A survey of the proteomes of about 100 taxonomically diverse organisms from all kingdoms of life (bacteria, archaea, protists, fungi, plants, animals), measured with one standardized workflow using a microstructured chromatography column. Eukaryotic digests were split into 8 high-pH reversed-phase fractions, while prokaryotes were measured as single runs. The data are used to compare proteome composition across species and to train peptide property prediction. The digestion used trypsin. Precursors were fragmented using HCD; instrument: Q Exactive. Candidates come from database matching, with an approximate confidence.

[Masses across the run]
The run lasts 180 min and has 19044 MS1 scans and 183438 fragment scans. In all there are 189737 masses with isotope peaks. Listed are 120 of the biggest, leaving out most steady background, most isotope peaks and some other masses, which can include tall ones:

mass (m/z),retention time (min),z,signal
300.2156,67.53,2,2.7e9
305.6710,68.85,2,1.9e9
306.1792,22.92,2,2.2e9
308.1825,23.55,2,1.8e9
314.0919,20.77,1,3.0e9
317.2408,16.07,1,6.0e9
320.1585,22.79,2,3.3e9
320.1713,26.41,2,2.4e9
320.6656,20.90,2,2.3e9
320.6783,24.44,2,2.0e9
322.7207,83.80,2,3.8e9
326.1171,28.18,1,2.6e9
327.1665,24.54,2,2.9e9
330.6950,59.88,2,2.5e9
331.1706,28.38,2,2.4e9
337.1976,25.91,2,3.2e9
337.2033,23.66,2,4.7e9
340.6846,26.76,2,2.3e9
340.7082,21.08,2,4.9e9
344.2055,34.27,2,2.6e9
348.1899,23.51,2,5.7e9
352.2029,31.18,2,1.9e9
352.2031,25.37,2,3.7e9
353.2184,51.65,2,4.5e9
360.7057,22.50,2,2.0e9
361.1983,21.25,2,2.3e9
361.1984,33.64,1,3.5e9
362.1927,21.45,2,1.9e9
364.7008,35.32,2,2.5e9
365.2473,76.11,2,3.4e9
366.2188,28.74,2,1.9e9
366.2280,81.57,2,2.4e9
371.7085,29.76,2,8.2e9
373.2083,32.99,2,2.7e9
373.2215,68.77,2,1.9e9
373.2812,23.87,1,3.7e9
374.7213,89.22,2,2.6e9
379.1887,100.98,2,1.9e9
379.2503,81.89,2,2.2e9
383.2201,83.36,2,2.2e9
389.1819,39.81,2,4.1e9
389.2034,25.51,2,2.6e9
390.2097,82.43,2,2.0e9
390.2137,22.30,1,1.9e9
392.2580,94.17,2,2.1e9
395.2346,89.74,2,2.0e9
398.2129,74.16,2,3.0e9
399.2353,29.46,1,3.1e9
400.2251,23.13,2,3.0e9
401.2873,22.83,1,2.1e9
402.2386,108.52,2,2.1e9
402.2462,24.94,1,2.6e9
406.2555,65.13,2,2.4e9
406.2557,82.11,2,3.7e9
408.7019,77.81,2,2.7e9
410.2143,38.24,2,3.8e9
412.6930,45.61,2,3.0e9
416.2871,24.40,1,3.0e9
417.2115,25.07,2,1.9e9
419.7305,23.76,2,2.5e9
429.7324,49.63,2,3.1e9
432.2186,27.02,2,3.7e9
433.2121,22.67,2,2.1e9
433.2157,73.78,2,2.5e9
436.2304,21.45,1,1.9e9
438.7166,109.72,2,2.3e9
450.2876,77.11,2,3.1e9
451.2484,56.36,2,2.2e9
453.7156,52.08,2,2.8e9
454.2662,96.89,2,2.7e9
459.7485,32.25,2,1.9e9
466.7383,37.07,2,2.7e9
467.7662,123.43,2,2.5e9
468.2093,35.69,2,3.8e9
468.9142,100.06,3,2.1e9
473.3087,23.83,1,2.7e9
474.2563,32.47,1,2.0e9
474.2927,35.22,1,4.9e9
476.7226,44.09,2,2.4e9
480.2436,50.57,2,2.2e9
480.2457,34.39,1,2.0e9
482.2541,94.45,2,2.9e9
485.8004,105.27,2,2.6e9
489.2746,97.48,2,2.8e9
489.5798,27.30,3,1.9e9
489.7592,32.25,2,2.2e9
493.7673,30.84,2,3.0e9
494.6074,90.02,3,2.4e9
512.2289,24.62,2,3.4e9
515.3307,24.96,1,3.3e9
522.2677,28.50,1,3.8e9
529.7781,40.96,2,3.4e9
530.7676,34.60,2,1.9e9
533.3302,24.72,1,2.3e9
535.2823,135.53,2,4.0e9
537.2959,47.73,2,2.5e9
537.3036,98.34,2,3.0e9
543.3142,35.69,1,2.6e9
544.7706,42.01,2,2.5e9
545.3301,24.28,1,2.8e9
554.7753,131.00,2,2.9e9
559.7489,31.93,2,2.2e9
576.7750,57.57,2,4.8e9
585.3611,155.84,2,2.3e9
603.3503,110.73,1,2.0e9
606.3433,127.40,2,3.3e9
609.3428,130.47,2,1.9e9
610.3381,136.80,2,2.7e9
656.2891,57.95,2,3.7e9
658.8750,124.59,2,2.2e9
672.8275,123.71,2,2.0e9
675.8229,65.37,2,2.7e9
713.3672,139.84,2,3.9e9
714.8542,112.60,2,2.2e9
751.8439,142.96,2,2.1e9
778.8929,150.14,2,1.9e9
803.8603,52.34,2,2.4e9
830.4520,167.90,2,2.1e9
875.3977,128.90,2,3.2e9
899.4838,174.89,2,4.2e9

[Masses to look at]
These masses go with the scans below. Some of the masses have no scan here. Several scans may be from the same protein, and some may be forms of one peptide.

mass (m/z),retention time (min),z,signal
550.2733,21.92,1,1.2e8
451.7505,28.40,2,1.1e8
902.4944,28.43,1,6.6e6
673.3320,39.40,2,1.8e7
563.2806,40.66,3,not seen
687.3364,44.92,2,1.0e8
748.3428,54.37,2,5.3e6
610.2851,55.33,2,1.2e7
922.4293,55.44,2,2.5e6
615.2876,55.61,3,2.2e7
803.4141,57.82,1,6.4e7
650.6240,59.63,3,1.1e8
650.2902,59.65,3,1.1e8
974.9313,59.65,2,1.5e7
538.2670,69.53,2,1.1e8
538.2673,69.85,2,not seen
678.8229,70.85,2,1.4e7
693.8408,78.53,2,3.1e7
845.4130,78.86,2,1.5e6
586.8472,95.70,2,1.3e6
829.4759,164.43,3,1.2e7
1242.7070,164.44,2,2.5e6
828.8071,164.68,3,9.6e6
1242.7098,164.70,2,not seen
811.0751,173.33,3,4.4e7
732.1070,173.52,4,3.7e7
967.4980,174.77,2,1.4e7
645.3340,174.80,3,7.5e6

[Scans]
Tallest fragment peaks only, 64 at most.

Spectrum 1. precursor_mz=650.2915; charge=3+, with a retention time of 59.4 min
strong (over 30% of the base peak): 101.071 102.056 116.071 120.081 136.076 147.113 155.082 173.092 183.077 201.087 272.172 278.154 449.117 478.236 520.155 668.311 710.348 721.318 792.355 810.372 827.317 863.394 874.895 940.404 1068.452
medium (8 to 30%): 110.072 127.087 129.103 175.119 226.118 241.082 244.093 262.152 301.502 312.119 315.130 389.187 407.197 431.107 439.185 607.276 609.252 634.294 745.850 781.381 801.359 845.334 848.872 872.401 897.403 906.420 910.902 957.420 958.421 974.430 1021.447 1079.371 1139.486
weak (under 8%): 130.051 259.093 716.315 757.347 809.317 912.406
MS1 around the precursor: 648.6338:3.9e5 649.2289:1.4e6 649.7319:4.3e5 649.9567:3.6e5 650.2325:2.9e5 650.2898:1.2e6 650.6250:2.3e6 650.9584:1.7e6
Interpretation: EAEEDRDLQAANEAEMK
Probability: 0.99
Source protein: Ribosome binding protein 1 (RRBP1, A0A8V0Z8S8)
Fragment annotation: {"147.113": "y(1)", "278.154": "y(2)", "407.197": "y(3)", "478.236": "y(4)", "607.276": "y(5)", "721.318": "y(6)", "792.355": "y(7)", "863.394": "y(8)", "745.850": "y(13)^2+", "810.372": "y(14)^2+", "874.895": "y(15)^2+", "201.087": "b(2)", "845.334": "b(7)", "958.421": "b(8)", "129.103": "y(1)-H2O", "389.187": "y(3)-H2O", "974.430": "y(9)-NH3", "801.359": "y(14)-H2O^2+", "183.077": "b(2)-H2O", "312.119": "b(3)-H2O", "827.317": "b(7)-H2O", "940.404": "b(8)-H2O", "1068.452": "b(9)-H2O", "102.056": "a(1)", "173.092": "a(2)", "241.082": "EE-H2O internal", "244.093": "NE internal", "259.093": "EE internal", "315.130": "ANE internal", "101.071": "imm Q"}

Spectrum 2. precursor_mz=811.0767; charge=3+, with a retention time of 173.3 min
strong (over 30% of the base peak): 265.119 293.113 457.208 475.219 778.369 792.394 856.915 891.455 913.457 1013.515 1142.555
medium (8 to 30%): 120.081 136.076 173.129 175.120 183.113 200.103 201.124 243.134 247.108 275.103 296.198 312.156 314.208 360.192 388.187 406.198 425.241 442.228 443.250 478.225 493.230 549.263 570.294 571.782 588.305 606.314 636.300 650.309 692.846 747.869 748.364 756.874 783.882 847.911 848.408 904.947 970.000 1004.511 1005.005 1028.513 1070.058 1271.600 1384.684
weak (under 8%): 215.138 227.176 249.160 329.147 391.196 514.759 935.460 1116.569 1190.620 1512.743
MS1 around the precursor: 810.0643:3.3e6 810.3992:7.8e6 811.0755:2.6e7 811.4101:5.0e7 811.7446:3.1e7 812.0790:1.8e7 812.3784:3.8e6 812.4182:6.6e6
Interpretation: EYISLLEAQLENHLQTASSER
Probability: 0.99
Source protein: Ribosome binding protein 1 (RRBP1, A0A8V0Z8S8)
Fragment annotation: {"175.120": "y(1)", "391.196": "y(3)", "478.225": "y(4)", "549.263": "y(5)", "650.309": "y(6)", "778.369": "y(7)", "891.455": "y(8)", "1028.513": "y(9)", "514.759": "y(9)^2+", "1142.555": "y(10)", "571.782": "y(10)^2+", "1271.600": "y(11)", "636.300": "y(11)^2+", "1384.684": "y(12)", "692.846": "y(12)^2+", "1512.743": "y(13)", "756.874": "y(13)^2+", "792.394": "y(14)^2+", "856.915": "y(15)^2+", "913.457": "y(16)^2+", "970.000": "y(17)^2+", "1013.515": "y(18)^2+", "1070.058": "y(19)^2+", "293.113": "b(2)", "406.198": "b(3)", "493.230": "b(4)", "606.314": "b(5)", "747.869": "y(13)-H2O^2+", "748.364": "y(13)-NH3^2+", "783.882": "y(14)-NH3^2+", "847.911": "y(15)-H2O^2+", "848.408": "y(15)-NH3^2+", "904.947": "y(16)-NH3^2+", "1004.511": "y(18)-H2O^2+", "1005.005": "y(18)-NH3^2+", "275.103": "b(2)-H2O", "388.187": "b(3)-H2O", "475.219": "b(4)-H2O", "588.305": "b(5)-H2O", "265.119": "a(2)", "173.129": "IS-CO internal", "183.113": "IS-H2O internal", "200.103": "AQ internal", "201.124": "IS internal", "215.138": "LE-CO internal", "227.176": "LL internal", "243.134": "LE internal", "296.198": "ISL-H2O internal", "314.208": "ISL internal", "329.147": "EAQ internal", "442.228": "LEAQ internal", "443.250": "SLLE internal", "136.076": "imm Y"}

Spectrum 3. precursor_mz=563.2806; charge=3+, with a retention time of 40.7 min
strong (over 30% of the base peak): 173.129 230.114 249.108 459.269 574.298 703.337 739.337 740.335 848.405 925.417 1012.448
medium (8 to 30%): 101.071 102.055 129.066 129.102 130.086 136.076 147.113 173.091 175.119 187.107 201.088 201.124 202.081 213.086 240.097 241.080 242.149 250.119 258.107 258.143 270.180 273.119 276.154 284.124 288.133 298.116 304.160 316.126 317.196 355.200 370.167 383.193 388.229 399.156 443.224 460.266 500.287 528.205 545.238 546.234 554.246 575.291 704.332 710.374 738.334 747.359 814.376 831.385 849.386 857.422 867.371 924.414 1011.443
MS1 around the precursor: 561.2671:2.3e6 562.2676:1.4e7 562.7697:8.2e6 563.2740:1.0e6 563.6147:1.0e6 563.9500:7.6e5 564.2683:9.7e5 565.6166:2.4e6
Interpretation: EK[Carbamidomethyl]QLTAEQEDAAAAR
Probability: 0.60
Next best: [Carbamidomethyl]-EKQLTAEQEDAAAAR, probability 0.05; E[Carbamidomethyl]KQLTAEQEDAAAAR, probability 0.05; anything else, probability 0.30
Source protein: Ribosome binding protein 1 (RRBP1, A0A8V0Z8S8), if the peptide is right
Fragment annotation (best match): {"175.119": "y(1)", "317.196": "y(3)", "388.229": "y(4)", "459.269": "y(5)", "574.298": "y(6)", "703.337": "y(7)", "831.385": "y(8)", "443.224": "b(3)", "857.422": "b(7)", "814.376": "y(8)-NH3", "710.374": "b(6)-H2O", "102.055": "a(1)", "101.071": "imm Q"}

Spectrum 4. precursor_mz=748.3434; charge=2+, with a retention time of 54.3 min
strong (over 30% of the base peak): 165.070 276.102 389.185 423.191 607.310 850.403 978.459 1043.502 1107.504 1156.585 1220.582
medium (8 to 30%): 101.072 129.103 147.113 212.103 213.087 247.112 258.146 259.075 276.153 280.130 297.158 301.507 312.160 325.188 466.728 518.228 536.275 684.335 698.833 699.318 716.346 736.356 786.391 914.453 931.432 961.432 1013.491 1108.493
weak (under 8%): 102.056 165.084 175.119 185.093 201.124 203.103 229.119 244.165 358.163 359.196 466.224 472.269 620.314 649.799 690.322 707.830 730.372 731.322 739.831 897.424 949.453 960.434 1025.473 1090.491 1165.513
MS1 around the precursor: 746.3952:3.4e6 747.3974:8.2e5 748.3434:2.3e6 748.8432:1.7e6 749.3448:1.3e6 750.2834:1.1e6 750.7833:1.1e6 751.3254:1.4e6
Interpretation: M[Oxidation]QLEQNEALM[Oxidation]EK
Probability: 0.99
Source protein: Ribosome binding protein 1 (RRBP1, A0A8V0Z8S8)
Fragment annotation: {"147.113": "y(1)", "276.153": "y(2)", "423.191": "y(3)", "536.275": "y(4)", "607.310": "y(5)", "736.356": "y(6)", "850.403": "y(7)", "978.459": "y(8)", "1107.504": "y(9)", "1220.582": "y(10)", "276.102": "b(2)", "389.185": "b(3)", "518.228": "b(4)", "129.103": "y(1)-H2O", "258.146": "y(2)-H2O", "359.196": "y(3)-CH4SO", "914.453": "y(8)-CH4SO", "961.432": "y(8)-NH3", "1043.502": "y(9)-CH4SO", "1156.585": "y(10)-CH4SO", "212.103": "b(2)-CH4SO", "259.075": "b(2)-NH3", "325.188": "b(3)-CH4SO", "716.346": "precursor-CH4SO^2+", "739.831": "precursor-NH3^2+", "101.072": "imm Q", "102.056": "imm E"}

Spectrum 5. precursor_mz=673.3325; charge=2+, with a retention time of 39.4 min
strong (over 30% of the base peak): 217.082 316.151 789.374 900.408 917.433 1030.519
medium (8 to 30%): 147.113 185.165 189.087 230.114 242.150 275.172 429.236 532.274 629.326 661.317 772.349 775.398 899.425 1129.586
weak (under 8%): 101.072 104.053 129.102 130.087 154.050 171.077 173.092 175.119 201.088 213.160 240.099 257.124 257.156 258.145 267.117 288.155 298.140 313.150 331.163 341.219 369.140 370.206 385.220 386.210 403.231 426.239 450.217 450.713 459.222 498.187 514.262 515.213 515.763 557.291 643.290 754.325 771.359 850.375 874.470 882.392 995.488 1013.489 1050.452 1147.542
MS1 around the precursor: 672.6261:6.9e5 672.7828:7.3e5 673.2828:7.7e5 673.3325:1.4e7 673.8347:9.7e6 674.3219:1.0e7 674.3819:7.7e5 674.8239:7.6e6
Interpretation: SEVLQQEEQQK
Probability: 0.99
Source protein: Ribosome binding protein 1 (RRBP1, A0A8V0Z8S8)
Fragment annotation: {"147.113": "y(1)", "275.172": "y(2)", "403.231": "y(3)", "532.274": "y(4)", "661.317": "y(5)", "331.163": "y(5)^2+", "789.374": "y(6)", "917.433": "y(7)", "459.222": "y(7)^2+", "1030.519": "y(8)", "515.763": "y(8)^2+", "1129.586": "y(9)", "217.082": "b(2)", "316.151": "b(3)", "429.236": "b(4)", "557.291": "b(5)", "129.102": "y(1)-H2O", "130.087": "y(1)-NH3", "258.145": "y(2)-NH3", "385.220": "y(3)-H2O", "514.262": "y(4)-H2O", "771.359": "y(6)-H2O", "772.349": "y(6)-NH3", "899.425": "y(7)-H2O", "900.408": "y(7)-NH3", "450.217": "y(7)-H2O^2+", "1013.489": "y(8)-NH3", "298.140": "b(3)-H2O", "189.087": "a(2)", "288.155": "a(3)", "185.165": "VL-CO internal", "213.160": "VL internal", "242.150": "LQ internal", "257.124": "QQ internal", "341.219": "VLQ internal", "370.206": "LQQ internal", "515.213": "QQEE internal", "101.072": "imm Q"}

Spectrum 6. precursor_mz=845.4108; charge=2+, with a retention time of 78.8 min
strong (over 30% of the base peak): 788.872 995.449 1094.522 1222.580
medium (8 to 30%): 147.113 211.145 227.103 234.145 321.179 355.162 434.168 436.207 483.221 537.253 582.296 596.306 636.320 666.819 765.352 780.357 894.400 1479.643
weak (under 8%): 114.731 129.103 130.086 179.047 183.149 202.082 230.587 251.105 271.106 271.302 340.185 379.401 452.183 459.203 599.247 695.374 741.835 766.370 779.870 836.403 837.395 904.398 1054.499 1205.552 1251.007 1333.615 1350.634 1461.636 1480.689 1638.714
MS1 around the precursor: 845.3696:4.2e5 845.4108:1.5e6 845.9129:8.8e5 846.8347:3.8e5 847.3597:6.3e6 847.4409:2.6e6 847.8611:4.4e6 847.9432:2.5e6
Interpretation: IPEQQVTQ[Deamidated]EVTDSSK
Probability: 0.99
Source protein: Ribosome binding protein 1 (RRBP1, A0A8V0Z8S8)
Fragment annotation: {"147.113": "y(1)", "234.145": "y(2)", "321.179": "y(3)", "436.207": "y(4)", "537.253": "y(5)", "636.320": "y(6)", "765.352": "y(7)", "894.400": "y(8)", "995.449": "y(9)", "1094.522": "y(10)", "1222.580": "y(11)", "1350.634": "y(12)", "788.872": "y(14)^2+", "211.145": "b(2)", "340.185": "b(3)", "596.306": "b(5)", "695.374": "b(6)", "1054.499": "b(9)", "129.103": "y(1)-H2O", "130.086": "y(1)-NH3", "1205.552": "y(11)-NH3", "1333.615": "y(12)-NH3", "666.819": "y(12)-H2O^2+", "779.870": "y(14)-H2O^2+", "780.357": "y(14)-NH3^2+", "183.149": "a(2)", "836.403": "precursor-H2O^2+", "227.103": "PE internal", "355.162": "PEQ internal", "483.221": "PEQQ internal"}

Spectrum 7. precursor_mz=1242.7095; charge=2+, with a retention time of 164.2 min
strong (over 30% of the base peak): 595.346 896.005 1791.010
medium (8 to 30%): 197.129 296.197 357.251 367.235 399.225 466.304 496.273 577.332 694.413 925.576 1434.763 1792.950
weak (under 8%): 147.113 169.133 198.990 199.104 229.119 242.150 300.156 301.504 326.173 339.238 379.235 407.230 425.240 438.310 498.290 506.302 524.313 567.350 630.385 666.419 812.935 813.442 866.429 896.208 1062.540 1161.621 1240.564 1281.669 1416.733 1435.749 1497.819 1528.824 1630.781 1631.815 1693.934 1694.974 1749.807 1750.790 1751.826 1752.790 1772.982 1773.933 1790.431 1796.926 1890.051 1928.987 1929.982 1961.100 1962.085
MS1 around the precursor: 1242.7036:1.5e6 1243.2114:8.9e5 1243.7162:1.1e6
Interpretation: EVPVVAVPPVGTQQSAPVVSSVPIK
Probability: 0.99
Source protein: Ribosome binding protein 1 (RRBP1, A0A8V0Z8S8)
Fragment annotation: {"147.113": "y(1)", "357.251": "y(3)", "630.385": "y(6)", "925.576": "y(9)", "1497.819": "y(15)", "1693.934": "y(17)", "1791.010": "y(18)", "896.005": "y(18)^2+", "1890.051": "y(19)", "1961.100": "y(20)", "229.119": "b(2)", "326.173": "b(3)", "425.240": "b(4)", "524.313": "b(5)", "595.346": "b(6)", "694.413": "b(7)", "339.238": "y(3)-H2O", "438.310": "y(4)-H2O", "1772.982": "y(18)-H2O", "407.230": "b(4)-H2O", "506.302": "b(5)-H2O", "577.332": "b(6)-H2O", "567.350": "a(6)", "666.419": "a(7)", "169.133": "VP-CO internal", "197.129": "VP internal", "296.197": "VPV internal", "367.235": "PVVA internal", "466.304": "PVVAV internal"}

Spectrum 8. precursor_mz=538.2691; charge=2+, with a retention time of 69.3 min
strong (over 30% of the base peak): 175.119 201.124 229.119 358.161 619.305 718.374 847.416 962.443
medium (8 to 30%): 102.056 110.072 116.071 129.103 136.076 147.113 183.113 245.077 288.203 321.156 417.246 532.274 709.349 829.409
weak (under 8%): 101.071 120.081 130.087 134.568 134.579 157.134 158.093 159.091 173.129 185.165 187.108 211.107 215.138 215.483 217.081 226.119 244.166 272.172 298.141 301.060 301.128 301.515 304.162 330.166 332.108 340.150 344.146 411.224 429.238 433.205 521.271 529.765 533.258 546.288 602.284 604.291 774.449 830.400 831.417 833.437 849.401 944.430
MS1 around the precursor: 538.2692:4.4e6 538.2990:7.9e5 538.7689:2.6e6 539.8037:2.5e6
Interpretation: LDEVSDELR
Probability: 0.99
Source protein: Ribosome binding protein 1 (RRBP1, A0A8V0Z8S8)
Fragment annotation: {"175.119": "y(1)", "288.203": "y(2)", "417.246": "y(3)", "532.274": "y(4)", "619.305": "y(5)", "718.374": "y(6)", "847.416": "y(7)", "962.443": "y(8)", "229.119": "b(2)", "358.161": "b(3)", "158.093": "y(1)-NH3", "602.284": "y(5)-NH3", "829.409": "y(7)-H2O", "944.430": "y(8)-H2O", "211.107": "b(2)-H2O", "340.150": "b(3)-H2O", "201.124": "a(2)", "330.166": "a(3)", "187.108": "VS internal", "217.081": "DE-CO internal", "245.077": "DE internal", "332.108": "SDE internal", "344.146": "DEV internal", "102.056": "imm E"}

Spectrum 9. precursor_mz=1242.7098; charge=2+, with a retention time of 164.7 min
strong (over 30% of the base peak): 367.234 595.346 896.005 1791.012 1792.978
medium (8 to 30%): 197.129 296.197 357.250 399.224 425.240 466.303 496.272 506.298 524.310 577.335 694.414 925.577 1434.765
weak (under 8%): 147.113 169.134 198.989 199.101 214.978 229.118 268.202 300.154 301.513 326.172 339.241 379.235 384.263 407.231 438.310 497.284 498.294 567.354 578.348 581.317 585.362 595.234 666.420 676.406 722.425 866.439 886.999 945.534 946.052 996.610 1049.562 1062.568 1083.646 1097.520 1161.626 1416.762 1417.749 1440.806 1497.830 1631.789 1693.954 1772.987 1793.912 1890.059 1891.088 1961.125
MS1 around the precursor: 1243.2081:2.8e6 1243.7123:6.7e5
Same precursor as scan 7. Shared peaks include scan 7's y(3), y(9), y(15), y(17), y(18), y(18)^2+, y(19) and y(20).
Interpretation: EVPVVAVPPVGTQQSAPVVSSVPIK
Probability: 0.99
Source protein: Ribosome binding protein 1 (RRBP1, A0A8V0Z8S8)
Fragment annotation: {"147.113": "y(1)", "357.250": "y(3)", "925.577": "y(9)", "996.610": "y(10)", "1083.646": "y(11)", "1440.806": "y(14)", "1497.830": "y(15)", "1693.954": "y(17)", "1791.012": "y(18)", "896.005": "y(18)^2+", "1890.059": "y(19)", "945.534": "y(19)^2+", "1961.125": "y(20)", "229.118": "b(2)", "326.172": "b(3)", "425.240": "b(4)", "524.310": "b(5)", "595.346": "b(6)", "694.414": "b(7)", "339.241": "y(3)-H2O", "438.310": "y(4)-H2O", "1772.987": "y(18)-H2O", "886.999": "y(18)-H2O^2+", "407.231": "b(4)-H2O", "506.298": "b(5)-H2O", "577.335": "b(6)-H2O", "676.406": "b(7)-H2O", "567.354": "a(6)", "666.420": "a(7)", "169.134": "VP-CO internal", "197.129": "VP internal", "296.197": "VPV internal", "367.234": "PVVA internal", "466.303": "PVVAV internal"}

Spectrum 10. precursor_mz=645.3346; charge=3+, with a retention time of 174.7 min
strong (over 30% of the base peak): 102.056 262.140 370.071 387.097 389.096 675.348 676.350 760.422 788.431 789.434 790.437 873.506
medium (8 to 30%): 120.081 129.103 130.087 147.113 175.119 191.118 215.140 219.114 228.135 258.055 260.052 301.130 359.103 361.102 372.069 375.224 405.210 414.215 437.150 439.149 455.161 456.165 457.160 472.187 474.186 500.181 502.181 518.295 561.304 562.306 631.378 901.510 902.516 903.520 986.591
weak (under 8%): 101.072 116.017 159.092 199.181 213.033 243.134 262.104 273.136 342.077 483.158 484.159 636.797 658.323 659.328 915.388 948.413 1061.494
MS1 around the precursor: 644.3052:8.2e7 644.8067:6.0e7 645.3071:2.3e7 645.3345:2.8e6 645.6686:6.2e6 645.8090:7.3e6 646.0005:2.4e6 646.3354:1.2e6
Interpretation: AFSEGEAQQLIEILTER
Probability: 0.99
Source protein: Ribosome binding protein 1 (RRBP1, A0A8V0Z8S8)
Fragment annotation: {"175.119": "y(1)", "405.210": "y(3)", "518.295": "y(4)", "631.378": "y(5)", "760.422": "y(6)", "873.506": "y(7)", "986.591": "y(8)", "219.114": "b(2)", "948.413": "b(9)", "1061.494": "b(10)", "191.118": "a(2)", "101.072": "imm Q", "102.056": "imm E", "120.081": "imm F"}

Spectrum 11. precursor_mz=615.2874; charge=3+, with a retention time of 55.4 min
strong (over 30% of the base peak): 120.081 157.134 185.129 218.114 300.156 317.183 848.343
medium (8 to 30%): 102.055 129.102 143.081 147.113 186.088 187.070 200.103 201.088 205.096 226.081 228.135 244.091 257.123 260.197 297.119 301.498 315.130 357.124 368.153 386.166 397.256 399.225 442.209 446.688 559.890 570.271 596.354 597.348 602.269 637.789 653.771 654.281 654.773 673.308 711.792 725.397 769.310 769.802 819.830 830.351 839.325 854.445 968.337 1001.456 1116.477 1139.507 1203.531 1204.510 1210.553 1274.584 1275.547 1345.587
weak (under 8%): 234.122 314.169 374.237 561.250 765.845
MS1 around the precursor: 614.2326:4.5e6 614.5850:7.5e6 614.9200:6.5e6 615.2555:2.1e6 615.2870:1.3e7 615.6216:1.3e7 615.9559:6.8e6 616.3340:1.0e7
Interpretation: LAENAAASDM[Oxidation]EEAQHLK
Probability: 0.99
Source protein: Ribosome binding protein 1 (RRBP1, A0A8V0Z8S8)
Fragment annotation: {"147.113": "y(1)", "260.197": "y(2)", "397.256": "y(3)", "596.354": "y(5)", "725.397": "y(6)", "854.445": "y(7)", "1203.531": "y(10)", "602.269": "y(10)^2+", "1274.584": "y(11)", "637.789": "y(11)^2+", "1345.587": "y(12)", "673.308": "y(12)^2+", "765.845": "y(14)^2+", "185.129": "b(2)", "314.169": "b(3)", "129.102": "y(1)-H2O", "570.271": "y(10)-CH4SO^2+", "157.134": "a(2)", "257.123": "NAA internal", "297.119": "AEN-H2O internal", "315.130": "AEN internal", "386.166": "AENA internal", "102.055": "imm E"}

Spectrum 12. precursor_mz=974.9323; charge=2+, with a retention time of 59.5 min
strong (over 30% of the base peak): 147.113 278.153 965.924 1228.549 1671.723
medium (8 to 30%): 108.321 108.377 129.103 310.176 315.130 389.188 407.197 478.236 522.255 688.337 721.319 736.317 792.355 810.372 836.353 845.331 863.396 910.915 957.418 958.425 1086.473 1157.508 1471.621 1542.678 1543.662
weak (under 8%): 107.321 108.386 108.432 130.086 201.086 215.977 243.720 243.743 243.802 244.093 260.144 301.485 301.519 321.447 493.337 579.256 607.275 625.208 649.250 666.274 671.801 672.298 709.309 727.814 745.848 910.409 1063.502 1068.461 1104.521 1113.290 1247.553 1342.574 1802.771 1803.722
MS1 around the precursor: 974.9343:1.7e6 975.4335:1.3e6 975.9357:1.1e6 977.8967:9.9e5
Same neutral mass as scan 1, in a different charge state and at about the same time. Recurring here: scan 1's y(3), y(4), y(5), y(6), y(7), y(8), y(13)^2+ and y(14)^2+.
Interpretation: EAEEDRDLQAANEAEMK
Probability: 0.99
Source protein: Ribosome binding protein 1 (RRBP1, A0A8V0Z8S8)
Fragment annotation: {"147.113": "y(1)", "278.153": "y(2)", "407.197": "y(3)", "478.236": "y(4)", "607.275": "y(5)", "721.319": "y(6)", "792.355": "y(7)", "863.396": "y(8)", "1104.521": "y(10)", "688.337": "y(12)^2+", "745.848": "y(13)^2+", "810.372": "y(14)^2+", "910.409": "y(16)^2+", "201.086": "b(2)", "845.331": "b(7)", "958.425": "b(8)", "1086.473": "b(9)", "1157.508": "b(10)", "579.256": "b(10)^2+", "1228.549": "b(11)", "1342.574": "b(12)", "671.801": "b(12)^2+", "1471.621": "b(13)", "736.317": "b(13)^2+", "1542.678": "b(14)", "1671.723": "b(15)", "836.353": "b(15)^2+", "1802.771": "b(16)", "129.103": "y(1)-H2O", "130.086": "y(1)-NH3", "260.144": "y(2)-H2O", "389.188": "y(3)-H2O", "1068.461": "b(9)-H2O", "727.814": "b(13)-NH3^2+", "965.924": "precursor-H2O^2+", "244.093": "NE internal", "315.130": "ANE internal", "672.298": "b(12)^2+ iso1", "910.915": "y(16)^2+ iso1"}

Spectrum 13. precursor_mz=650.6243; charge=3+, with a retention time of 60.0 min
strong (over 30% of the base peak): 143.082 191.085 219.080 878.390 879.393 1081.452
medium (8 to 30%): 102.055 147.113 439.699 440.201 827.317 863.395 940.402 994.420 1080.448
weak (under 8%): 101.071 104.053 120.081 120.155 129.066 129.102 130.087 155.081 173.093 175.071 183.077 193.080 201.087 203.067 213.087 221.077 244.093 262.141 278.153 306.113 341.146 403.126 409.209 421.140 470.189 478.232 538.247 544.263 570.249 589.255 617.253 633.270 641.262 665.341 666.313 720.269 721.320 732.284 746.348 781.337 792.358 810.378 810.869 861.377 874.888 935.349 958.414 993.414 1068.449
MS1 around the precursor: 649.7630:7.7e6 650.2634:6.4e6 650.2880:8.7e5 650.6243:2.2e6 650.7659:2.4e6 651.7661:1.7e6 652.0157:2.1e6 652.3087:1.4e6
Interpretation: EAEEDRDLQAANEAEMK with an M+1 precursor
Probability: 0.99
Source protein: Ribosome binding protein 1 (RRBP1, A0A8V0Z8S8)
Fragment annotation: {"147.113": "y(1)", "278.153": "y(2)", "478.232": "y(4)", "721.320": "y(6)", "792.358": "y(7)", "863.395": "y(8)", "810.378": "y(14)^2+", "874.888": "y(15)^2+", "201.087": "b(2)", "958.414": "b(8)", "129.102": "y(1)-H2O", "130.087": "y(1)-NH3", "544.263": "y(10)-NH3^2+", "183.077": "b(2)-H2O", "827.317": "b(7)-H2O", "940.402": "b(8)-H2O", "570.249": "b(10)-H2O^2+", "102.055": "a(1)", "173.093": "a(2)", "101.071": "imm Q", "104.053": "imm M"}

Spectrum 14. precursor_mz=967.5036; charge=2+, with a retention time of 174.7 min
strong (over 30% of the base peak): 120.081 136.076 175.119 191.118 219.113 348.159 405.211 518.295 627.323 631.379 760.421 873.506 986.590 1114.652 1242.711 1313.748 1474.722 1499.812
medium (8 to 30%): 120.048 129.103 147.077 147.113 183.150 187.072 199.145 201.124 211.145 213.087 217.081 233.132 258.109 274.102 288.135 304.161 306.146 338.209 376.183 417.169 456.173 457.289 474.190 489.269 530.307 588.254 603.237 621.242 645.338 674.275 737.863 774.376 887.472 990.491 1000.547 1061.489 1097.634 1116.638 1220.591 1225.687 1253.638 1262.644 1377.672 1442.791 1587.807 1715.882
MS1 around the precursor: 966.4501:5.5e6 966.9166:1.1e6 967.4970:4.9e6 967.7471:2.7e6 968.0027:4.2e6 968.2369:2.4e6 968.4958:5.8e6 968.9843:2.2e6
The same neutral mass as scan 10, at another charge and at about the same time. Shared peaks include scan 10's b(10), y(1), y(3), y(4), y(5), y(6), y(7) and y(8).
Interpretation: AFSEGEAQQLIEILTER
Probability: 0.90
Source protein: Ribosome binding protein 1 (RRBP1, A0A8V0Z8S8)
Fragment annotation: {"175.119": "y(1)", "304.161": "y(2)", "405.211": "y(3)", "518.295": "y(4)", "631.379": "y(5)", "760.421": "y(6)", "873.506": "y(7)", "986.590": "y(8)", "1114.652": "y(9)", "1242.711": "y(10)", "1313.748": "y(11)", "1442.791": "y(12)", "1499.812": "y(13)", "1715.882": "y(15)", "219.113": "b(2)", "306.146": "b(3)", "1061.489": "b(10)", "1225.687": "y(10)-NH3", "288.135": "b(3)-H2O", "603.237": "b(6)-H2O", "674.275": "b(7)-H2O", "191.118": "a(2)", "187.072": "EG internal", "217.081": "SE internal", "258.109": "GEA internal", "274.102": "SEG internal", "120.081": "imm F"}

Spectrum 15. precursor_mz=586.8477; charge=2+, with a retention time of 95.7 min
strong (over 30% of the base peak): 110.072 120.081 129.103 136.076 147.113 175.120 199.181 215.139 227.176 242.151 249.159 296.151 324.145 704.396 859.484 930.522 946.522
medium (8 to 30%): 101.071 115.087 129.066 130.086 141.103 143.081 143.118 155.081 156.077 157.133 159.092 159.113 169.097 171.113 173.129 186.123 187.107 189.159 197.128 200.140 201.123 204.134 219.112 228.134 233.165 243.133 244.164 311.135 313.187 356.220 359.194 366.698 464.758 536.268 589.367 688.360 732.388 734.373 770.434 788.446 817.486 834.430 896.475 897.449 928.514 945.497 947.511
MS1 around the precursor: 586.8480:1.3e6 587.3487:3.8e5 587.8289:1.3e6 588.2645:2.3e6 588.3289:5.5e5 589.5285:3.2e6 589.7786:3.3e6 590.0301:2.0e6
Interpretation: LLELDSLK[Carbamidomethyl]GK
Probability: 0.70
Next best: anything else, probability 0.30
Source protein: Ribosome binding protein 1 (RRBP1, A0A8V0Z8S8), if the peptide is right
Fragment annotation: {"147.113": "y(1)", "204.134": "y(2)", "589.367": "y(5)", "704.396": "y(6)", "817.486": "y(7)", "946.522": "y(8)", "227.176": "b(2)", "356.220": "b(3)", "129.103": "y(1)-H2O", "130.086": "y(1)-NH3", "186.123": "y(2)-H2O", "187.107": "y(2)-NH3", "928.514": "y(8)-H2O", "464.758": "y(8)-H2O^2+", "199.181": "a(2)"}

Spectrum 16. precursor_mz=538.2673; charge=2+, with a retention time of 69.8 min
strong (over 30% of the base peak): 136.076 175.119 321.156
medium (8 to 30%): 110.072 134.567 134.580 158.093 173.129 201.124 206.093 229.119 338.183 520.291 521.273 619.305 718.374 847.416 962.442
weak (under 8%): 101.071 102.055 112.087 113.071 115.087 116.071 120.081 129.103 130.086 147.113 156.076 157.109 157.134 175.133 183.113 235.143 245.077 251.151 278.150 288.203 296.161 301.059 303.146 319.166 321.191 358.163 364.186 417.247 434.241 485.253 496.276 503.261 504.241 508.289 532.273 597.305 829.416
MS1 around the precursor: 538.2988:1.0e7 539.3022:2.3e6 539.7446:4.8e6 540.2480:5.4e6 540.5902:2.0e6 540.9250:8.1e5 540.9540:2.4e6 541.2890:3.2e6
The same precursor as scan 8. The peaks in common include scan 8's y(1), y(2), y(3), y(4), y(5), y(6), y(7) and y(8).
Interpretation: LDEVSDELR
Probability: 0.99
Source protein: Ribosome binding protein 1 (RRBP1, A0A8V0Z8S8)
Fragment annotation: {"175.119": "y(1)", "288.203": "y(2)", "417.247": "y(3)", "532.273": "y(4)", "619.305": "y(5)", "718.374": "y(6)", "847.416": "y(7)", "962.442": "y(8)", "229.119": "b(2)", "358.163": "b(3)", "157.109": "y(1)-H2O", "158.093": "y(1)-NH3", "201.124": "a(2)", "245.077": "DE internal", "102.055": "imm E", "112.087": "imm R-NH3"}

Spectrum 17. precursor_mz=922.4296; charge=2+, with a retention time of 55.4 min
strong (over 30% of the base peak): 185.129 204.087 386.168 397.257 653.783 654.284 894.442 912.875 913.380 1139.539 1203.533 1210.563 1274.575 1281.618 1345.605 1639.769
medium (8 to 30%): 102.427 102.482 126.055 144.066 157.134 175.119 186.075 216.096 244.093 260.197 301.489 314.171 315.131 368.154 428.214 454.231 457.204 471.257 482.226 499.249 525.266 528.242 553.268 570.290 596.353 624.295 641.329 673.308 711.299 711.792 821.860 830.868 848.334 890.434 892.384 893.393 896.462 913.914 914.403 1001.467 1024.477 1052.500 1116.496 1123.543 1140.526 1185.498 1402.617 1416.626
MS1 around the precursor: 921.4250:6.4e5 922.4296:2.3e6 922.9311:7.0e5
Same neutral mass as scan 11, in a different charge state and at about the same time. The peaks in common include scan 11's b(3), y(2), y(3), y(5), y(10), y(11), y(12) and y(12)^2+.
Interpretation: LAENAAASDM[Oxidation]EEAQHLK
Probability: 0.99
Source protein: Ribosome binding protein 1 (RRBP1, A0A8V0Z8S8)
Fragment annotation: {"260.197": "y(2)", "397.257": "y(3)", "596.353": "y(5)", "1001.467": "y(8)", "1116.496": "y(9)", "1203.533": "y(10)", "1274.575": "y(11)", "1345.605": "y(12)", "673.308": "y(12)^2+", "185.129": "b(2)", "314.171": "b(3)", "428.214": "b(4)", "499.249": "b(5)", "570.290": "b(6)", "641.329": "b(7)", "1052.500": "y(9)-CH4SO", "1139.539": "y(10)-CH4SO", "821.860": "y(15)-NH3^2+", "482.226": "b(5)-NH3", "553.268": "b(6)-NH3", "624.295": "b(7)-NH3", "157.134": "a(2)", "471.257": "a(5)", "890.434": "precursor-CH4SO^2+", "913.914": "precursor-NH3^2+", "315.131": "AEN internal", "386.168": "AENA internal"}

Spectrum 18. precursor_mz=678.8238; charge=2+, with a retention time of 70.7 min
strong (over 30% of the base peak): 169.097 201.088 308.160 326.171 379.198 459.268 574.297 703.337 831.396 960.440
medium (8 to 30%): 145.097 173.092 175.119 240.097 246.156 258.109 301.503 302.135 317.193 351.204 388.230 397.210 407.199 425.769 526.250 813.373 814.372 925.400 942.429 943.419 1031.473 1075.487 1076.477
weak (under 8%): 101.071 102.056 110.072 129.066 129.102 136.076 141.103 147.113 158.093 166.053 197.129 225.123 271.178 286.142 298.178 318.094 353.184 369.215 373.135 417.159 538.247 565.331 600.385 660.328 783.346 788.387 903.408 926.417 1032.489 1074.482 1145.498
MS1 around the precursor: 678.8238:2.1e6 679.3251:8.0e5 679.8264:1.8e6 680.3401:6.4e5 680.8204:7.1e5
Interpretation: [Gln->pyro-Glu]-QLTAEQEDAAAAR
Probability: 0.99
Source protein: Ribosome binding protein 1 (RRBP1, A0A8V0Z8S8)
Fragment annotation: {"175.119": "y(1)", "246.156": "y(2)", "317.193": "y(3)", "388.230": "y(4)", "459.268": "y(5)", "574.297": "y(6)", "703.337": "y(7)", "831.396": "y(8)", "960.440": "y(9)", "1031.473": "y(10)", "225.123": "b(2)", "326.171": "b(3)", "397.210": "b(4)", "526.250": "b(5)", "783.346": "b(7)", "158.093": "y(1)-NH3", "814.372": "y(8)-NH3", "407.199": "y(8)-H2O^2+", "942.429": "y(9)-H2O", "943.419": "y(9)-NH3", "308.160": "b(3)-H2O", "379.198": "b(4)-H2O", "197.129": "a(2)", "298.178": "a(3)", "369.215": "a(4)", "145.097": "TA-CO internal", "173.092": "TA internal", "201.088": "AE internal", "240.097": "EQ-H2O internal", "258.109": "EQ internal", "302.135": "TAE internal", "373.135": "QED internal", "101.071": "imm Q", "102.056": "imm E"}

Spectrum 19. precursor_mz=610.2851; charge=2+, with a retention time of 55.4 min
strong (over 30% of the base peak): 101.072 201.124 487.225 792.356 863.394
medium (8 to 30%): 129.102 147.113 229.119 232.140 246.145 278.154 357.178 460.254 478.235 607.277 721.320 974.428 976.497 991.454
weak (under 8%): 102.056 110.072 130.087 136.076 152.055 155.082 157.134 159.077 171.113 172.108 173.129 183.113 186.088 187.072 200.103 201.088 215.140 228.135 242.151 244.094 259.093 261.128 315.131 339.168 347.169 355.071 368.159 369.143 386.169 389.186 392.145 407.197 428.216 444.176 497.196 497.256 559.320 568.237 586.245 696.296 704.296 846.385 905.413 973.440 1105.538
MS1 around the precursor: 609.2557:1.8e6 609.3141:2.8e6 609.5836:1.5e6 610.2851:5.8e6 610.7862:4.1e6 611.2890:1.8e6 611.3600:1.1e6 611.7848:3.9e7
Relative to scan 12, this peptide measures about 729.29 Da lighter. The peaks in common include that scan's y(1), y(2), y(3), y(4), y(5), y(6), y(7) and y(8). Shifted by that mass: that scan's b(9) to 357.178 (b(3) here), b(10) to 428.216 (b(4) here).
Interpretation: DLQAANEAEMK
Probability: 0.99
Source protein: Ribosome binding protein 1 (RRBP1, A0A8V0Z8S8)
Fragment annotation: {"147.113": "y(1)", "278.154": "y(2)", "407.197": "y(3)", "478.235": "y(4)", "607.277": "y(5)", "721.320": "y(6)", "792.356": "y(7)", "863.394": "y(8)", "991.454": "y(9)", "229.119": "b(2)", "357.178": "b(3)", "428.216": "b(4)", "129.102": "y(1)-H2O", "130.087": "y(1)-NH3", "261.128": "y(2)-NH3", "389.186": "y(3)-H2O", "704.296": "y(6)-NH3", "973.440": "y(9)-H2O", "974.428": "y(9)-NH3", "487.225": "y(9)-H2O^2+", "339.168": "b(3)-H2O", "201.124": "a(2)", "172.108": "QA-CO internal", "186.088": "AN internal", "200.103": "QA internal", "201.088": "EA internal", "242.151": "LQ internal", "244.094": "NE internal", "315.131": "ANE internal", "386.169": "AANE internal", "444.176": "NEAE internal", "101.072": "imm Q", "102.056": "imm E"}

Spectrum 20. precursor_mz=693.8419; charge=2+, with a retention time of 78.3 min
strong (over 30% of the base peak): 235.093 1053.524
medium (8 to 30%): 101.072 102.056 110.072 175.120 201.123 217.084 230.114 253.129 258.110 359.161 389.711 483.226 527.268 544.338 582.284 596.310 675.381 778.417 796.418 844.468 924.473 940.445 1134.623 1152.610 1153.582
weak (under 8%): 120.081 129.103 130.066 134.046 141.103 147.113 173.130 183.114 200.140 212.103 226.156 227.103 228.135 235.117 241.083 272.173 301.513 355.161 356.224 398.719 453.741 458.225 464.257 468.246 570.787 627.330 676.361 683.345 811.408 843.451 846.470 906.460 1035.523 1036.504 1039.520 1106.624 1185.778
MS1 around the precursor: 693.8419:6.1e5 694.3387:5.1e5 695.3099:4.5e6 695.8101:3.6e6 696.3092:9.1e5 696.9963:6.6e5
Interpretation: IPEQQVTQEVTD
Probability: 0.98
Source protein: Ribosome binding protein 1 (RRBP1, A0A8V0Z8S8)
Fragment annotation: {"134.046": "y(1)", "235.093": "y(2)", "468.246": "b(4)", "596.310": "b(5)", "796.418": "b(7)", "924.473": "b(8)", "1053.524": "b(9)", "1152.610": "b(10)", "217.084": "y(2)-H2O", "778.417": "b(7)-H2O", "906.460": "b(8)-H2O", "1035.523": "b(9)-H2O", "1036.504": "b(9)-NH3", "173.130": "VT-CO internal", "183.114": "VT-H2O internal", "200.140": "QV-CO internal", "201.123": "VT internal", "212.103": "TQ-H2O internal", "227.103": "PE internal", "228.135": "QV internal", "230.114": "TQ internal", "258.110": "EQ internal", "355.161": "PEQ internal", "458.225": "VTQE internal", "101.072": "imm Q", "102.056": "imm E"}

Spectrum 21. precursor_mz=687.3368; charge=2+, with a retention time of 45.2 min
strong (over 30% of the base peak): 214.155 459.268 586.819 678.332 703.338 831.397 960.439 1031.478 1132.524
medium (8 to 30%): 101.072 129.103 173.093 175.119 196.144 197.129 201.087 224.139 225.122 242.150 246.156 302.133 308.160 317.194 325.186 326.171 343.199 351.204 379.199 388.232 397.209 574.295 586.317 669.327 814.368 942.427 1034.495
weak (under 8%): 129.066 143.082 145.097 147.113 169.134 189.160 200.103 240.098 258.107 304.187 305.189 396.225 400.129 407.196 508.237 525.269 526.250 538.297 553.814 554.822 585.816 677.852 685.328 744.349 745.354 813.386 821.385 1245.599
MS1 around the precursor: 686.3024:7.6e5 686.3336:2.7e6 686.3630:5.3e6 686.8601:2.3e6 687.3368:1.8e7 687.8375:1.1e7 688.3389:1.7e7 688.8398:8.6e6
Relative to scan 18, the neutral mass is about 17.03 Da heavier. Recurring here: that scan's y(3), y(4), y(5), y(6), y(7), y(8), y(9) and y(10). Shifted by that mass: that scan's b(2) to 242.150, b(3) to 343.199.
Interpretation: QLTAEQEDAAAAR
Probability: 0.99
Source protein: Ribosome binding protein 1 (RRBP1, A0A8V0Z8S8)
Fragment annotation: {"175.119": "y(1)", "246.156": "y(2)", "317.194": "y(3)", "388.232": "y(4)", "459.268": "y(5)", "574.295": "y(6)", "703.338": "y(7)", "831.397": "y(8)", "960.439": "y(9)", "1031.478": "y(10)", "1132.524": "y(11)", "1245.599": "y(12)", "242.150": "b(2)", "343.199": "b(3)", "685.328": "y(7)-H2O", "813.386": "y(8)-H2O", "814.368": "y(8)-NH3", "407.196": "y(8)-H2O^2+", "942.427": "y(9)-H2O", "224.139": "b(2)-H2O", "225.122": "b(2)-NH3", "325.186": "b(3)-H2O", "326.171": "b(3)-NH3", "396.225": "b(4)-H2O", "397.209": "b(4)-NH3", "525.269": "b(5)-H2O", "526.250": "b(5)-NH3", "101.072": "a(1)", "214.155": "a(2)", "678.332": "precursor-H2O^2+", "143.082": "AA internal", "145.097": "TA-CO internal", "173.093": "TA internal", "201.087": "AE internal", "240.098": "EQ-H2O internal", "258.107": "EQ internal", "302.133": "TAE internal"}

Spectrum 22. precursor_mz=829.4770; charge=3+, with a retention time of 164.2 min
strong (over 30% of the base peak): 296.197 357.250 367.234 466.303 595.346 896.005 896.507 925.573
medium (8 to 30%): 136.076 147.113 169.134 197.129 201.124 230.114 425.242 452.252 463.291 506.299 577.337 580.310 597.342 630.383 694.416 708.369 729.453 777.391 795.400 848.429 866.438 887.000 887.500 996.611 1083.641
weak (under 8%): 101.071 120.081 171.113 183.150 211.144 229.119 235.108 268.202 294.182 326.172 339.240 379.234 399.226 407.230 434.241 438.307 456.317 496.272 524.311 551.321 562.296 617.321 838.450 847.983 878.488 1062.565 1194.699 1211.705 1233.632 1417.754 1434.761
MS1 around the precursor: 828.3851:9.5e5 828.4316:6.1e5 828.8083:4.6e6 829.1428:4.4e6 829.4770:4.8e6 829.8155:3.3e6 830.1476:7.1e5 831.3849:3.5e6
Interpretation: EVPVVAVPPVGTQQSAPVVSSVPIK with an M+2 precursor
Probability: 0.99
Source protein: Ribosome binding protein 1 (RRBP1, A0A8V0Z8S8)
Fragment annotation: {"147.113": "y(1)", "357.250": "y(3)", "456.317": "y(4)", "630.383": "y(6)", "729.453": "y(7)", "925.573": "y(9)", "463.291": "y(9)^2+", "996.611": "y(10)", "1083.641": "y(11)", "1211.705": "y(12)", "896.005": "y(18)^2+", "229.119": "b(2)", "326.172": "b(3)", "425.242": "b(4)", "524.311": "b(5)", "595.346": "b(6)", "694.416": "b(7)", "339.240": "y(3)-H2O", "438.307": "y(4)-H2O", "887.000": "y(18)-H2O^2+", "887.500": "y(18)-NH3^2+", "407.230": "b(4)-H2O", "506.299": "b(5)-H2O", "577.337": "b(6)-H2O", "201.124": "a(2)", "169.134": "VP-CO internal", "171.113": "VA internal", "183.150": "PI-CO internal", "197.129": "VP internal", "211.144": "PI internal", "230.114": "TQ internal", "294.182": "VPP internal", "296.197": "VPV internal", "367.234": "PVVA internal", "452.252": "PPVGT internal", "466.303": "PVVAV internal", "580.310": "PPVGTQ internal", "101.071": "imm Q", "896.507": "y(18)^2+ iso1"}

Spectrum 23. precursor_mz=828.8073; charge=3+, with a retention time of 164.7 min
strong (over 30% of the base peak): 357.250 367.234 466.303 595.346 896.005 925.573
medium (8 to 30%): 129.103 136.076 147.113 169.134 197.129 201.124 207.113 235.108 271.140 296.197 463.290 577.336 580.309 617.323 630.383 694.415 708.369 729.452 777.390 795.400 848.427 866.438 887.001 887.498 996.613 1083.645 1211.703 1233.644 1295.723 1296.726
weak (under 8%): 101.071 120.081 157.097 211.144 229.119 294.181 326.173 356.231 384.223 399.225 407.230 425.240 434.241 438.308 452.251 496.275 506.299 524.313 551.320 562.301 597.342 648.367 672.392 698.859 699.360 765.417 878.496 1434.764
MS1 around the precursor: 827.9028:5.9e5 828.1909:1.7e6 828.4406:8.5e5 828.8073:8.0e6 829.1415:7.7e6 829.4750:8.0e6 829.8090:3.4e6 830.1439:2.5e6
The same neutral mass as scan 7, in a different charge state. The peaks in common include scan 7's b(5), b(6), b(7), y(1), y(3), y(6), y(9) and y(18)^2+.
Interpretation: EVPVVAVPPVGTQQSAPVVSSVPIK
Probability: 0.99
Source protein: Ribosome binding protein 1 (RRBP1, A0A8V0Z8S8)
Fragment annotation: {"147.113": "y(1)", "357.250": "y(3)", "630.383": "y(6)", "729.452": "y(7)", "925.573": "y(9)", "463.290": "y(9)^2+", "996.613": "y(10)", "1083.645": "y(11)", "1211.703": "y(12)", "896.005": "y(18)^2+", "229.119": "b(2)", "326.173": "b(3)", "425.240": "b(4)", "524.313": "b(5)", "595.346": "b(6)", "694.415": "b(7)", "129.103": "y(1)-H2O", "438.308": "y(4)-H2O", "887.001": "y(18)-H2O^2+", "887.498": "y(18)-NH3^2+", "407.230": "b(4)-H2O", "506.299": "b(5)-H2O", "577.336": "b(6)-H2O", "201.124": "a(2)", "157.097": "VG internal", "169.134": "VP-CO internal", "197.129": "VP internal", "211.144": "PI internal", "294.181": "VPP internal", "296.197": "VPV internal", "367.234": "PVVA internal", "452.251": "PPVGT internal", "466.303": "PVVAV internal", "580.309": "PPVGTQ internal", "101.071": "imm Q"}

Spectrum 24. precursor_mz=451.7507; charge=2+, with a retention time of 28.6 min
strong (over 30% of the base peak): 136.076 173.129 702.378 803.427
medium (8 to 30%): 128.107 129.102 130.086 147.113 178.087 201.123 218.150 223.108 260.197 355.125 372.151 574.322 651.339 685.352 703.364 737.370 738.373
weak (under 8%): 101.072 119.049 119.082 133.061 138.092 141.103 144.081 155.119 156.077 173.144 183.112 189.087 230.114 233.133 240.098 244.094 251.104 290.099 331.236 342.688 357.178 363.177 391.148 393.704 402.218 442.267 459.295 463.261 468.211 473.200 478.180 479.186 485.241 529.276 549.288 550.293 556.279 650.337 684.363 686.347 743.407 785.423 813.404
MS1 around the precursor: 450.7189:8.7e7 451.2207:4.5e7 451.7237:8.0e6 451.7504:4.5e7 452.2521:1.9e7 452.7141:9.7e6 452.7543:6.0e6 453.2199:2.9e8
Interpretation: VTQDQLAK
Probability: 0.98
Source protein: Ribosome binding protein 1 (RRBP1, A0A8V0Z8S8)
Fragment annotation: {"147.113": "y(1)", "218.150": "y(2)", "331.236": "y(3)", "459.295": "y(4)", "574.322": "y(5)", "702.378": "y(6)", "803.427": "y(7)", "402.218": "y(7)^2+", "201.123": "b(2)", "685.352": "b(6)", "129.102": "y(1)-H2O", "130.086": "y(1)-NH3", "442.267": "y(4)-NH3", "684.363": "y(6)-H2O", "342.688": "y(6)-H2O^2+", "785.423": "y(7)-H2O", "393.704": "y(7)-NH3^2+", "183.112": "b(2)-H2O", "738.373": "b(7)-H2O", "173.129": "a(2)", "230.114": "TQ internal", "244.094": "QD internal", "357.178": "DQL internal", "372.151": "QDQ internal", "473.200": "TQDQ internal", "101.072": "imm Q"}

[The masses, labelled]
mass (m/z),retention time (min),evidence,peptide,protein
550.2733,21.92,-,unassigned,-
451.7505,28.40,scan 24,VTQDQLAK,RRBP1
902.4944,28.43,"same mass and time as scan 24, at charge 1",VTQDQLAK,RRBP1
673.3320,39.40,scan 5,SEVLQQEEQQK,RRBP1
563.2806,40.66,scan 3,EK[Carbamidomethyl]QLTAEQEDAAAAR (uncertain),"RRBP1, if the peptide is right"
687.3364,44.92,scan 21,QLTAEQEDAAAAR,RRBP1
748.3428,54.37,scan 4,M[Oxidation]QLEQNEALM[Oxidation]EK,RRBP1
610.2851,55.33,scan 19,DLQAANEAEMK,RRBP1
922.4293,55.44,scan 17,LAENAAASDM[Oxidation]EEAQHLK,RRBP1
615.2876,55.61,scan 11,LAENAAASDM[Oxidation]EEAQHLK,RRBP1
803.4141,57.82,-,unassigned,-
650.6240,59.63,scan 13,EAEEDRDLQAANEAEMK with an M+1 precursor,RRBP1
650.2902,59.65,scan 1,EAEEDRDLQAANEAEMK,RRBP1
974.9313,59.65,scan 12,EAEEDRDLQAANEAEMK,RRBP1
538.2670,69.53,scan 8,LDEVSDELR,RRBP1
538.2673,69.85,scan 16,LDEVSDELR,RRBP1
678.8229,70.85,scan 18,[Gln->pyro-Glu]-QLTAEQEDAAAAR,RRBP1
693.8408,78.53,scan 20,IPEQQVTQEVTD,RRBP1
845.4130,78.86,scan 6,IPEQQVTQ[Deamidated]EVTDSSK,RRBP1
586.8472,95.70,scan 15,LLELDSLK[Carbamidomethyl]GK (uncertain),"RRBP1, if the peptide is right"
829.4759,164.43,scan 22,EVPVVAVPPVGTQQSAPVVSSVPIK with an M+2 precursor,RRBP1
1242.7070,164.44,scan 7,EVPVVAVPPVGTQQSAPVVSSVPIK,RRBP1
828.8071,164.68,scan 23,EVPVVAVPPVGTQQSAPVVSSVPIK,RRBP1
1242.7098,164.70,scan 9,EVPVVAVPPVGTQQSAPVVSSVPIK,RRBP1
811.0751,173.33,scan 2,EYISLLEAQLENHLQTASSER,RRBP1
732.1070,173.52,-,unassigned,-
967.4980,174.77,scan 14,AFSEGEAQQLIEILTER,RRBP1
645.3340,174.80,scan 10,AFSEGEAQQLIEILTER,RRBP1

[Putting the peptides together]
- Scans 1, 2, 4, 5, 6, 7, 8, 9, 10, 11, 12, 13, 14, 16, 17, 18, 19, 20, 21, 22, 23 and 24: 13 peptides of Ribosome binding protein 1 (RRBP1, A0A8V0Z8S8). These scans cover residues 83-97, 174-198, 251-267, 298-310, 432-442, 474-482, 561-577, 788-808, 879-890, 921-937 and 963-970 of its 997 residues. Scans 3 and 15 may belong here too.